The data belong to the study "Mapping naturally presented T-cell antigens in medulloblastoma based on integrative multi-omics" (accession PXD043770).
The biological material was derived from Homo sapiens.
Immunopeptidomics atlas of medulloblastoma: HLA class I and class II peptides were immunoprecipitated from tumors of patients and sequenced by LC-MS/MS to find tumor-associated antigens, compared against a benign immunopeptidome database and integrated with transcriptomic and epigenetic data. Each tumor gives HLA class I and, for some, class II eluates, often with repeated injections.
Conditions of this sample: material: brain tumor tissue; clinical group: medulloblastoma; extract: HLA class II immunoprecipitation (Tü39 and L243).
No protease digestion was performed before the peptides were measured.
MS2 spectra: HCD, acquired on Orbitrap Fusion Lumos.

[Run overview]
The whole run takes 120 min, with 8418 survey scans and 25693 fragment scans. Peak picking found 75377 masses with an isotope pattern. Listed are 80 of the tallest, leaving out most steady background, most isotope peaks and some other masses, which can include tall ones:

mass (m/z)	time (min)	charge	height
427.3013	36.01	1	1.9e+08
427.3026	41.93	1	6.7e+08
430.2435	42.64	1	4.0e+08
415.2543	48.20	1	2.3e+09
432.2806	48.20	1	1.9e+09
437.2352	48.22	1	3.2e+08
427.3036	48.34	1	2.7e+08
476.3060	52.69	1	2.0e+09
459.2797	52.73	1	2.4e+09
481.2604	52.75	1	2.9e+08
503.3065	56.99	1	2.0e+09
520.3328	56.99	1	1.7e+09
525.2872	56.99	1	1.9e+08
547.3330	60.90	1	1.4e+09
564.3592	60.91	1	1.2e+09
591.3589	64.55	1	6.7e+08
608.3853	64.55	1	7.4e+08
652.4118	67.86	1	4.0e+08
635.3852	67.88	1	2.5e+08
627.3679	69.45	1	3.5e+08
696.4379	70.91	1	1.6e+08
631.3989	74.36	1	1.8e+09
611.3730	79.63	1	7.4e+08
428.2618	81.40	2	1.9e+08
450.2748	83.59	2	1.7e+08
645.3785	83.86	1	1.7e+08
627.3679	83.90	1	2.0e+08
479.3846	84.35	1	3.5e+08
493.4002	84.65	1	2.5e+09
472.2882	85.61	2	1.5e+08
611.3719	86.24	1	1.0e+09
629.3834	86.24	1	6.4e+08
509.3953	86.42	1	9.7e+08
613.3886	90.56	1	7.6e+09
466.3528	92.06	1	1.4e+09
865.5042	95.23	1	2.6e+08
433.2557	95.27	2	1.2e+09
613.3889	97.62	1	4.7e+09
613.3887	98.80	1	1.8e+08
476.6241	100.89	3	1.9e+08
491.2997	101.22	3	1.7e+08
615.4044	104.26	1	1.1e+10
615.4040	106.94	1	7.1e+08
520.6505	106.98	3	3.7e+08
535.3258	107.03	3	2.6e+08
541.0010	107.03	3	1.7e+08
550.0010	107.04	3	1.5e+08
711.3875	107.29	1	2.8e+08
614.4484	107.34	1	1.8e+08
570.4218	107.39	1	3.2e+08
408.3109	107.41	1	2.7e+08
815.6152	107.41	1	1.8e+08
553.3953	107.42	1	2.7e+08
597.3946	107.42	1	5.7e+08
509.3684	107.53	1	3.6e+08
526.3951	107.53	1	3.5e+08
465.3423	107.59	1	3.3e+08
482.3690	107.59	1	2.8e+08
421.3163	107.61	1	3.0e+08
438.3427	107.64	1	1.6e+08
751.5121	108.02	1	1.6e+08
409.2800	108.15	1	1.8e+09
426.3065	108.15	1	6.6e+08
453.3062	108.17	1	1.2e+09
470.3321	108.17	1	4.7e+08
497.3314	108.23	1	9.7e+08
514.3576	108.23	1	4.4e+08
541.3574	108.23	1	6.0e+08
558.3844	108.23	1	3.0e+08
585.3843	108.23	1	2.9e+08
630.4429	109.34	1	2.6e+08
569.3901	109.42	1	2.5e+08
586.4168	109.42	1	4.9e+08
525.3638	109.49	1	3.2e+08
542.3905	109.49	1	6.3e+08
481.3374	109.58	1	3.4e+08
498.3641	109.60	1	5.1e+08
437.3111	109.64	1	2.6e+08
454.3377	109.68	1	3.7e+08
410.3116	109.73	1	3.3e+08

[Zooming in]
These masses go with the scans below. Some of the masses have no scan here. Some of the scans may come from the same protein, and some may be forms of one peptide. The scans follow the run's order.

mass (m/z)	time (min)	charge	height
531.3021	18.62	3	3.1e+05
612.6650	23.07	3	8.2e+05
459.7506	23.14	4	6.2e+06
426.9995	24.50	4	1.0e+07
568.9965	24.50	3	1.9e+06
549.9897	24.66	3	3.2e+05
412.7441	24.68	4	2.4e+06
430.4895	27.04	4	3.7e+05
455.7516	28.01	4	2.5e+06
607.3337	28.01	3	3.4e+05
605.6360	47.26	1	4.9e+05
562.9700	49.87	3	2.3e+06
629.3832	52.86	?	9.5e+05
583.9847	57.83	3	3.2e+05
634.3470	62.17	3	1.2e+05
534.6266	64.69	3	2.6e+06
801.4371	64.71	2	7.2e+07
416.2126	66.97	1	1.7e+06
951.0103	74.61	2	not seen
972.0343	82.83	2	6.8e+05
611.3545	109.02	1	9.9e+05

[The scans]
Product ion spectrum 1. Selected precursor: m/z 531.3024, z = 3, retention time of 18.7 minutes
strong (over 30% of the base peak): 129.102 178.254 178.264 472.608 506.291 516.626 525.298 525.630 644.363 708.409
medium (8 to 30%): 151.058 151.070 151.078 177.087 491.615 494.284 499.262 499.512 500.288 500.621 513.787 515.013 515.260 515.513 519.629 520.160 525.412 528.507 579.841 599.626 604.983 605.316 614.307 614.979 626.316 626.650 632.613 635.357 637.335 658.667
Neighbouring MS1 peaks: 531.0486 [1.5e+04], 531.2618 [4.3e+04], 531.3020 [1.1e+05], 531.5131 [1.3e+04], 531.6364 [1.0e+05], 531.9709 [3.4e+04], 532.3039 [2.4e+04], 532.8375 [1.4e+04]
Fragment assignments: 177.087 y2; 579.841 b10²⁺; 644.363 b11²⁺; 708.409 b12²⁺; 635.357 b11-H2O²⁺; 525.298 prec-H2O³⁺; 525.630 prec-NH3³⁺
Shortlist: {"TGYRVRVTPKEKTG": 0.60, "anything else": 0.40}
Protein: Fibronectin (FN1, P02751), if the peptide is right

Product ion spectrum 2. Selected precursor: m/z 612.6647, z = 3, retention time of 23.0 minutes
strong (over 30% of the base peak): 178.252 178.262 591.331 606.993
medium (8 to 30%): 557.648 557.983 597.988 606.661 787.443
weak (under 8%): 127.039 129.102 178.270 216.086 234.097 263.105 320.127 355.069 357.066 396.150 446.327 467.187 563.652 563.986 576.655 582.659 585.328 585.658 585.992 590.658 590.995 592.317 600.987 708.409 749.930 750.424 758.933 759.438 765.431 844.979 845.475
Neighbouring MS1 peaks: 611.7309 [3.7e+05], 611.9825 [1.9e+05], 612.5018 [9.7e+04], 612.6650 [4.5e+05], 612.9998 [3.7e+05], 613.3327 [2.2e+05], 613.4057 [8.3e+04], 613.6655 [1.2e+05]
Fragment assignments: 263.105 y2; 320.127 y3; 708.409 b12²⁺; 758.933 b13²⁺; 787.443 b14²⁺; 749.930 b13-H2O²⁺; 750.424 b13-NH3²⁺; 591.331 prec-CH4SO³⁺; 606.661 prec-H2O³⁺; 606.993 prec-NH3³⁺; 759.438 b13²⁺ M+1
Shortlist: {"TGYRVRVTPKEKTGPM(+15.99)": 0.60, "anything else": 0.40}
Protein: Fibronectin (FN1, P02751), if the peptide is right

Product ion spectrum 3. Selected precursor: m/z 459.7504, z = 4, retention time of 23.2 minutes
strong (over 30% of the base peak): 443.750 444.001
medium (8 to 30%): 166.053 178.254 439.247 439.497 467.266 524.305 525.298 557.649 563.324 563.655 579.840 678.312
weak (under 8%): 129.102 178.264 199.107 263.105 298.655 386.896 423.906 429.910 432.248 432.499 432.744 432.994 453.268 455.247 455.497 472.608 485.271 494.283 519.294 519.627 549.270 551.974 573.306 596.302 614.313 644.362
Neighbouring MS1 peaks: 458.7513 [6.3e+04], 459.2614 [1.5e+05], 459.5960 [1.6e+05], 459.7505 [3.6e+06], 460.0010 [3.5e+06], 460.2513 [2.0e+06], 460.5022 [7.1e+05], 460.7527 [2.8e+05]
Fragment assignments: 166.053 y1; 263.105 y2; 549.270 y5; 678.312 y6; 467.266 b8²⁺; 579.840 b10²⁺; 386.896 b10³⁺; 644.362 b11²⁺; 429.910 b11³⁺; 472.608 b12³⁺; 525.298 b14³⁺; 557.649 b15³⁺; 199.107 y2-CH4SO; 485.271 y5-CH4SO; 614.313 y6-CH4SO; 443.750 prec-CH4SO⁴⁺; 455.247 prec-H2O⁴⁺; 455.497 prec-NH3⁴⁺; 444.001 prec-CH4SO⁴⁺ M+1
Shortlist: {"TGYRVRVTPKEKTGPM(+15.99)": 0.90}
Protein: Fibronectin (FN1, P02751)

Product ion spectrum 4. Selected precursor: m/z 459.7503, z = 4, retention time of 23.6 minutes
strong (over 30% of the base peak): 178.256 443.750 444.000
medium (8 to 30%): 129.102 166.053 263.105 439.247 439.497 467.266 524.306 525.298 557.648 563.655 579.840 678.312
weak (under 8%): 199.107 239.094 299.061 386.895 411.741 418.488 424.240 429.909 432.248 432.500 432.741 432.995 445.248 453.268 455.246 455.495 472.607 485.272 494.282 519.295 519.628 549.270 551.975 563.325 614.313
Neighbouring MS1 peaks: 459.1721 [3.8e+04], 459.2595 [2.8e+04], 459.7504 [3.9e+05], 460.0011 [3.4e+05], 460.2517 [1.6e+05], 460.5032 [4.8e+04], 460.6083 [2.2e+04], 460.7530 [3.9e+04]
The same precursor as scan 3 and at about the same time. Shared peaks include that scan's b11³⁺, b12³⁺, b14³⁺, b15³⁺, y1, y2, y5 and y6.
Fragment assignments: 166.053 y1; 263.105 y2; 549.270 y5; 678.312 y6; 467.266 b8²⁺; 579.840 b10²⁺; 386.895 b10³⁺; 429.909 b11³⁺; 472.607 b12³⁺; 525.298 b14³⁺; 557.648 b15³⁺; 199.107 y2-CH4SO; 485.272 y5-CH4SO; 614.313 y6-CH4SO; 443.750 prec-CH4SO⁴⁺; 455.246 prec-H2O⁴⁺; 455.495 prec-NH3⁴⁺; 444.000 prec-CH4SO⁴⁺ M+1
Shortlist: {"TGYRVRVTPKEKTGPM(+15.99)": 0.90}
Protein: Fibronectin (FN1, P02751)

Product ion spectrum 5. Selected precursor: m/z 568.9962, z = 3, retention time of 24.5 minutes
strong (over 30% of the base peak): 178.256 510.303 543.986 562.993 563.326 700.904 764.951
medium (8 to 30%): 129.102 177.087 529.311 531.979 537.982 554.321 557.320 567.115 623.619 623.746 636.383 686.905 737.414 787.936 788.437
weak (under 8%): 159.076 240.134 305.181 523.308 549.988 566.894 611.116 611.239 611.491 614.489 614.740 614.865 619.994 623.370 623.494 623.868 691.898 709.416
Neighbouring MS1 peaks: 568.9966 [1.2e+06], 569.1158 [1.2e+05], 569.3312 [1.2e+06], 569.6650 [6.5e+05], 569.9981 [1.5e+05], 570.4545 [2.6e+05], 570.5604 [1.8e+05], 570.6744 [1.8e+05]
Fragment assignments: 177.087 y2; 305.181 y3; 636.383 b11²⁺; 700.904 b12²⁺; 764.951 b13²⁺; 159.076 y2-H2O; 737.414 y13-NH3²⁺; 787.936 y14-NH3²⁺; 691.898 b12-H2O²⁺; 562.993 prec-H2O³⁺; 563.326 prec-NH3³⁺; 788.437 y14-NH3²⁺ M+1
Shortlist: {"LTGYRVRVTPKEKTG": 0.60, "anything else": 0.40}
Protein: Fibronectin (FN1, P02751), if the peptide is right

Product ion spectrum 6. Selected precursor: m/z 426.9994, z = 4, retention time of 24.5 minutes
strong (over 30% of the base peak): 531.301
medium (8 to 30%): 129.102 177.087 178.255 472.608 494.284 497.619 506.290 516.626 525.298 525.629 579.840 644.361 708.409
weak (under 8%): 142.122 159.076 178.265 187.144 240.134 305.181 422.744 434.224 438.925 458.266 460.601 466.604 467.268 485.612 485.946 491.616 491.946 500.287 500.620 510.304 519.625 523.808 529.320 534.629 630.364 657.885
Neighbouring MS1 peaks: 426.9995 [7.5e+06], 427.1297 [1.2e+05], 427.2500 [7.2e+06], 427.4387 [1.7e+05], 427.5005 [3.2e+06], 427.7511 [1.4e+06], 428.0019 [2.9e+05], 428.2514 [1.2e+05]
Fragment assignments: 177.087 y2; 305.181 y3; 434.224 y4; 497.619 y13³⁺; 531.301 y14³⁺; 523.808 b9²⁺; 510.304 b13³⁺; 159.076 y2-H2O; 708.409 y12-H2O²⁺; 187.144 a2; 422.744 prec-NH3⁴⁺
Shortlist: {"LTGYRVRVTPKEKTG": 0.90}
Protein: Fibronectin (FN1, P02751)

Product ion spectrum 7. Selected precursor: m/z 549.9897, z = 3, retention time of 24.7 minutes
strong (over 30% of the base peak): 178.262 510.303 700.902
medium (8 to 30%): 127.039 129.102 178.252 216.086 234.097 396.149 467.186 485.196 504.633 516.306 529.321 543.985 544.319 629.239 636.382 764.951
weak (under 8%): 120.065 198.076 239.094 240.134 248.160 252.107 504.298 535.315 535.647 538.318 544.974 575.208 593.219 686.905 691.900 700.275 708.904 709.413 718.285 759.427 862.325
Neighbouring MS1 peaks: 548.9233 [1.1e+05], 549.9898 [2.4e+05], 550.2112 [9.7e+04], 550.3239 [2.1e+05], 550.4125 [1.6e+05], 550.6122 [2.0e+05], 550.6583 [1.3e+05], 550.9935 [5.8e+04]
Fragment assignments: 120.065 y1; 248.160 y2; 529.321 y9²⁺; 636.382 b11²⁺; 700.902 b12²⁺; 764.951 b13²⁺; 708.904 y12-NH3²⁺; 759.427 y13-NH3²⁺; 691.900 b12-H2O²⁺; 543.985 prec-H2O³⁺; 544.319 prec-NH3³⁺
Shortlist: {"LTGYRVRVTPKEKT": 0.90}
Protein: Fibronectin (FN1, P02751)

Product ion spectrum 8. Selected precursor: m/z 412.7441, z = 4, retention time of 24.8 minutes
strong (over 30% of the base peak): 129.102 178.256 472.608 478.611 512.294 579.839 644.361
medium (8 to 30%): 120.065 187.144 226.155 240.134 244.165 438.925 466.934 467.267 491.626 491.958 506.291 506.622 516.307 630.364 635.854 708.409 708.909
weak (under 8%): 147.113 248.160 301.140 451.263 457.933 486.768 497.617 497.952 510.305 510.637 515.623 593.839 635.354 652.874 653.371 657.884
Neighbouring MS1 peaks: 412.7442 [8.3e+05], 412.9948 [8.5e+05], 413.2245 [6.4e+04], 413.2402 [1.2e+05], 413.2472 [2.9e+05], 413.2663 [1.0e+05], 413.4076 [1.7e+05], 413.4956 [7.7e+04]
Relative to scan 6, the neutral mass is about 57.02 Da lighter. Shared peaks include scan 6's b13³⁺. Shifted by that mass, divided by the ion's charge: that scan's y2 to 120.065 (y1 here), y3 to 248.160 (y2 here), y13³⁺ to 478.611 (y12³⁺ here), y14³⁺ to 512.294 (y13³⁺ here).
Fragment assignments: 120.065 y1; 248.160 y2; 478.611 y12³⁺; 512.294 y13³⁺; 510.305 b13³⁺; 708.409 y12-H2O²⁺; 187.144 a2; 244.165 a3; 510.637 b13³⁺ M+1; 708.909 y12-H2O²⁺ M+1
Shortlist: {"LTGYRVRVTPKEKT": 0.85, "anything else": 0.15}
Protein: Fibronectin (FN1, P02751)

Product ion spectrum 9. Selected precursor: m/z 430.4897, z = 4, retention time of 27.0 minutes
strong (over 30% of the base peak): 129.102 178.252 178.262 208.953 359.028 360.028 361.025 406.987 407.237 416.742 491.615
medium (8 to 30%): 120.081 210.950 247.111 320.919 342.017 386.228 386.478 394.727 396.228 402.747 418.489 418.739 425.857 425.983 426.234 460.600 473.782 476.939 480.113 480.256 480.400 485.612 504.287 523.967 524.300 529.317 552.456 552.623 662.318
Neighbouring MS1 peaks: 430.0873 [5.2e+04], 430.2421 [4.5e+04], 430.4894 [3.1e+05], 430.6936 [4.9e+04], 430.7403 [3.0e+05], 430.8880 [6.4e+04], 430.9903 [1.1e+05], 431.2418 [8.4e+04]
Fragment assignments: 247.111 y2; 662.318 y6; 416.742 b7²⁺; 529.317 b9²⁺; 396.228 b10³⁺; 491.615 b13³⁺; 523.967 b14³⁺; 425.983 prec-H2O⁴⁺; 426.234 prec-NH3⁴⁺; 524.300 b14³⁺ M+1
Shortlist: {"GYRVRVTPKEKTGPM": 0.90}
Protein: Fibronectin (FN1, P02751)

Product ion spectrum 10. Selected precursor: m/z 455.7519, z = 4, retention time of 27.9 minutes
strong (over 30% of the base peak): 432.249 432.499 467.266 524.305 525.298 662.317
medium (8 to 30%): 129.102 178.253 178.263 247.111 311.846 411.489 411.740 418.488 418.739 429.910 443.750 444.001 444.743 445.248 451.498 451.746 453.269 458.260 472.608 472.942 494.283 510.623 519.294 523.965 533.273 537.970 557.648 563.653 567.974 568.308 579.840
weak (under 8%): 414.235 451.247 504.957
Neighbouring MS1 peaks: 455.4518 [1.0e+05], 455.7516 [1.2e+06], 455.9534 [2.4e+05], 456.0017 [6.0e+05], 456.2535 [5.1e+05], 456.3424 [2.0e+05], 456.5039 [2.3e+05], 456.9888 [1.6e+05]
Against scan 4, this peptide measures about 15.99 Da lighter. Recurring here: that scan's b8²⁺, b10²⁺, b11³⁺, b12³⁺, b14³⁺ and b15³⁺. Moved by the same mass: that scan's y2 to 247.111, y5 to 533.273, y6 to 662.317.
Fragment assignments: 247.111 y2; 533.273 y5; 662.317 y6; 467.266 b8²⁺; 311.846 b8³⁺; 579.840 b10²⁺; 429.910 b11³⁺; 472.608 b12³⁺; 525.298 b14³⁺; 557.648 b15³⁺; 458.260 b8-H2O²⁺; 451.247 prec-H2O⁴⁺; 451.498 prec-NH3⁴⁺; 451.746 prec-NH3⁴⁺ M+1; 472.942 b12³⁺ M+1
Shortlist: {"TGYRVRVTPKEKTGPM": 0.90}
Protein: Fibronectin (FN1, P02751)

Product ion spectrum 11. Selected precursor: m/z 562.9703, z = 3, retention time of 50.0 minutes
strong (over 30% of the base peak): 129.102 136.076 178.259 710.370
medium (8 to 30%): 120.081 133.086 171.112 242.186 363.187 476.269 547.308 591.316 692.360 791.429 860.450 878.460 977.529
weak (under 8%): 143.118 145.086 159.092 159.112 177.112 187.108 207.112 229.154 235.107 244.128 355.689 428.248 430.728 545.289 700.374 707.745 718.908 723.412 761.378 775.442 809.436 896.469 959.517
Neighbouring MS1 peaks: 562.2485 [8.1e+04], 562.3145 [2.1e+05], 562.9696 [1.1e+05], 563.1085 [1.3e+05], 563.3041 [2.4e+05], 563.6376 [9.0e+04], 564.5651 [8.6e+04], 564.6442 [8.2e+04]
Fragment assignments: 363.187 y3; 476.269 y4; 547.308 y5; 710.370 y6; 355.689 y6²⁺; 809.436 y7; 896.469 y8; 171.112 b2; 692.360 b6; 791.429 b7; 878.460 b8; 977.529 b9; 860.450 b8-H2O; 430.728 b8-H2O²⁺; 959.517 b9-H2O; 143.118 a2; 159.112 VS-CO internal; 187.108 VS internal; 207.112 YA-CO internal; 235.107 YA internal; 242.186 LK internal; 244.128 KD internal; 428.248 ALKD internal; 136.076 Y immonium
Shortlist: {"VATKYEVSVYALKDT": 0.99}
Protein: Fibronectin (FN1, P02751)

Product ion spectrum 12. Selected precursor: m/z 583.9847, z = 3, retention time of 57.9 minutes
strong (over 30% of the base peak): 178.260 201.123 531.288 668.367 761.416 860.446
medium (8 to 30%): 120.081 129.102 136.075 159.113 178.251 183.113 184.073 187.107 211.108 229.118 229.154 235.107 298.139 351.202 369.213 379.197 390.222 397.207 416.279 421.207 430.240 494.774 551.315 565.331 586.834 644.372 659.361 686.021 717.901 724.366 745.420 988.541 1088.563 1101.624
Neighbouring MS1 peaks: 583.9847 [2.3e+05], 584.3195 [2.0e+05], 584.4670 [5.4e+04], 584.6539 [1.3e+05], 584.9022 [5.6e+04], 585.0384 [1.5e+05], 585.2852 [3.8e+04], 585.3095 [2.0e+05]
Fragment assignments: 187.107 y2; 430.240 y4; 531.288 y5; 644.372 y6; 745.420 y7; 860.446 y8; 988.541 y9; 494.774 y9²⁺; 1101.624 y10; 551.315 y10²⁺; 586.834 y11²⁺; 668.367 y12²⁺; 717.901 y13²⁺; 761.416 y14²⁺; 229.118 b2; 659.361 y12-H2O²⁺; 211.108 b2-H2O; 298.139 b3-H2O; 397.207 b4-H2O; 1088.563 b10-H2O; 201.123 a2; 235.107 YA internal; 421.207 SVYA internal; 136.075 Y immonium
Shortlist: {"EVSVYALKDTLTSRPA": 0.99}
Protein: Fibronectin (FN1, P02751)

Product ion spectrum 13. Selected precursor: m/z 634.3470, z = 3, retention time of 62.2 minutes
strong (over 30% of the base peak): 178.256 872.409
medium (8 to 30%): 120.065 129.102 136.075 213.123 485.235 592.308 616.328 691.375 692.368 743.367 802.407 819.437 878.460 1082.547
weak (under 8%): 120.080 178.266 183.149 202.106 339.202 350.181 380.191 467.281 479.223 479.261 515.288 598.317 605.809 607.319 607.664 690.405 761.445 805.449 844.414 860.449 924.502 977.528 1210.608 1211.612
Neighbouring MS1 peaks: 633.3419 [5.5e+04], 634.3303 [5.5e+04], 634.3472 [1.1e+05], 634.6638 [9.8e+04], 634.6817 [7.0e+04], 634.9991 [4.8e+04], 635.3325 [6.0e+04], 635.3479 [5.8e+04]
Relative to scan 11, the neutral mass is about 214.13 Da heavier. The peaks in common include that scan's b6, b8 and b9. Moved by the same mass: scan 11's y4 to 690.405 (y6 here), y5 to 761.445 (y7 here), y6 to 924.502 (y8 here).
Fragment assignments: 120.065 y1; 690.405 y6; 761.445 y7; 924.502 y8; 692.368 b6; 878.460 b8; 977.528 b9; 1211.612 b11; 860.449 b8-H2O; 136.075 Y immonium
Shortlist: {"VATKYEVSVYALKDTLT": 0.90}
Protein: Fibronectin (FN1, P02751)

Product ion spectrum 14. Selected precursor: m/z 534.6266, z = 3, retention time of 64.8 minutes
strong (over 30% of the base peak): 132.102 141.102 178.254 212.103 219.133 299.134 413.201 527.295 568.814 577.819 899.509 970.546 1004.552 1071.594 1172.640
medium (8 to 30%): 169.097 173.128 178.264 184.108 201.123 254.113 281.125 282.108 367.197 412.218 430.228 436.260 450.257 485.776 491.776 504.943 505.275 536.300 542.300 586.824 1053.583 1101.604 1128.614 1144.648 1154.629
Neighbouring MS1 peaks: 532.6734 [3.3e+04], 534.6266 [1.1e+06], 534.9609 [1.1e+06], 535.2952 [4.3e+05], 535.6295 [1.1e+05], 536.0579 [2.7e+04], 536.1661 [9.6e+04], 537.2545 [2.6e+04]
Fragment assignments: 132.102 y1; 219.133 y2; 430.228 y4; 169.097 b2; 899.509 b8; 450.257 b8²⁺; 970.546 b9; 485.776 b9²⁺; 1071.594 b10; 536.300 b10²⁺; 1172.640 b11; 586.824 b11²⁺; 201.123 y2-H2O; 412.218 y4-H2O; 413.201 y4-NH3; 1101.604 y10-H2O; 1053.583 b10-H2O; 527.295 b10-H2O²⁺; 1154.629 b11-H2O; 577.819 b11-H2O²⁺; 141.102 a2; 1144.648 a11; 184.108 PN-CO internal; 212.103 PN internal; 281.125 PSN-H2O internal; 299.134 PSN internal
Shortlist: {"APSNLRFLATTPNSL": 0.99}
Protein: Fibronectin (FN1, P02751)

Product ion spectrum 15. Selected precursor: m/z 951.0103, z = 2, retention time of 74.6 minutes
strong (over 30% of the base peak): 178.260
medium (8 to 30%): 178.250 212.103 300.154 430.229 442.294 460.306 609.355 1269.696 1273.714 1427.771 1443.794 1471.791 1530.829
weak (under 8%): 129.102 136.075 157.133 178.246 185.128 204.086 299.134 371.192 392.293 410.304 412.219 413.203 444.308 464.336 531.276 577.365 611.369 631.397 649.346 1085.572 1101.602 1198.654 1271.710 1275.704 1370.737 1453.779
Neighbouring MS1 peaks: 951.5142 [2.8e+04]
Relative to scan 14, the neutral mass is about 299.15 Da heavier. Shared peaks include that scan's y4. Shifted by that mass: that scan's b8 to 1198.654 (b11 here), b9 to 1269.696 (b12 here), b10 to 1370.737 (b13 here), b11 to 1471.791 (b14 here).
Fragment assignments: 430.229 y4; 531.276 y5; 1530.829 y14; 185.128 b2; 300.154 b3; 371.192 b4; 1085.572 b10; 1198.654 b11; 1269.696 b12; 1370.737 b13; 1471.791 b14; 412.219 y4-H2O; 413.203 y4-NH3; 1101.602 y10-H2O; 1453.779 b14-H2O; 157.133 a2; 1443.794 a14; 299.134 PSN internal
Shortlist: {"AIDAPSNLRFLATTPNSL": 0.90}
Protein: Fibronectin (FN1, P02751)

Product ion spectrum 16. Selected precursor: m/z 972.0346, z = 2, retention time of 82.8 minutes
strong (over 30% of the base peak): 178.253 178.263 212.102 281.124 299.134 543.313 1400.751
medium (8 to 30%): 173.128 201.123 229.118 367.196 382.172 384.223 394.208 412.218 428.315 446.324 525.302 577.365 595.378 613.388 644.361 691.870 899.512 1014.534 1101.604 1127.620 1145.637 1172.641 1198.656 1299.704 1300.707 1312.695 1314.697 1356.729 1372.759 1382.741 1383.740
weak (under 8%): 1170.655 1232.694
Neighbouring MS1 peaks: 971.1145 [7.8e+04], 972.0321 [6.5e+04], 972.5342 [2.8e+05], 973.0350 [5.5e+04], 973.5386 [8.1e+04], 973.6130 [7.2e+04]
Fragment assignments: 543.313 y5; 644.361 y6; 1232.694 y11; 229.118 b2; 1014.534 b9; 1127.620 b10; 1198.656 b11; 1299.704 b12; 1400.751 b13; 525.302 y5-H2O; 1382.741 b13-H2O; 691.870 b13-H2O²⁺; 201.123 a2; 1170.655 a11; 1372.759 a13; 281.124 PSN-H2O internal; 299.134 PSN internal; 412.218 PSNL internal; 1300.707 b12 M+1; 1383.740 b13-H2O M+1
Shortlist: {"IDAPSNLRFLATTPNSLL": 0.90}
Protein: Fibronectin (FN1, P02751)

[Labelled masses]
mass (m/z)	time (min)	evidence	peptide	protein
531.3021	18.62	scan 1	TGYRVRVTPKEKTG (uncertain)	FN1, if the peptide is right
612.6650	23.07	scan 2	TGYRVRVTPKEKTGPM(+15.99) (uncertain)	FN1, if the peptide is right
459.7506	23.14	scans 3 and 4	TGYRVRVTPKEKTGPM(+15.99)	FN1
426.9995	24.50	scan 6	LTGYRVRVTPKEKTG	FN1
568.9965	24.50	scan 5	LTGYRVRVTPKEKTG (uncertain)	FN1, if the peptide is right
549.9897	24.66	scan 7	LTGYRVRVTPKEKT	FN1
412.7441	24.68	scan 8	LTGYRVRVTPKEKT	FN1
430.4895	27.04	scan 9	GYRVRVTPKEKTGPM	FN1
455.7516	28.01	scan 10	TGYRVRVTPKEKTGPM	FN1
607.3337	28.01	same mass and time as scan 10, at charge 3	TGYRVRVTPKEKTGPM	FN1
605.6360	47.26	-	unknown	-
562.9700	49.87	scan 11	VATKYEVSVYALKDT	FN1
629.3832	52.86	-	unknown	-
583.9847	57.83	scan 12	EVSVYALKDTLTSRPA	FN1
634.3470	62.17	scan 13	VATKYEVSVYALKDTLT	FN1
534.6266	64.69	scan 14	APSNLRFLATTPNSL	FN1
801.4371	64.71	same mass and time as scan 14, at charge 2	APSNLRFLATTPNSL	FN1
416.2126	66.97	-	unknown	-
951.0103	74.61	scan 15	AIDAPSNLRFLATTPNSL	FN1
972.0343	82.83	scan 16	IDAPSNLRFLATTPNSLL	FN1
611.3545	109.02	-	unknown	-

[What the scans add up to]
- Scans 3, 4, 6, 7, 8, 9, 10, 11, 12, 13, 14, 15 and 16: 10 peptides of Fibronectin (FN1, P02751). These scans cover residues 1840-1856, 1875-1895 and 1993-2011 of its 2477 residues. Scans 1, 2 and 5 may belong here too.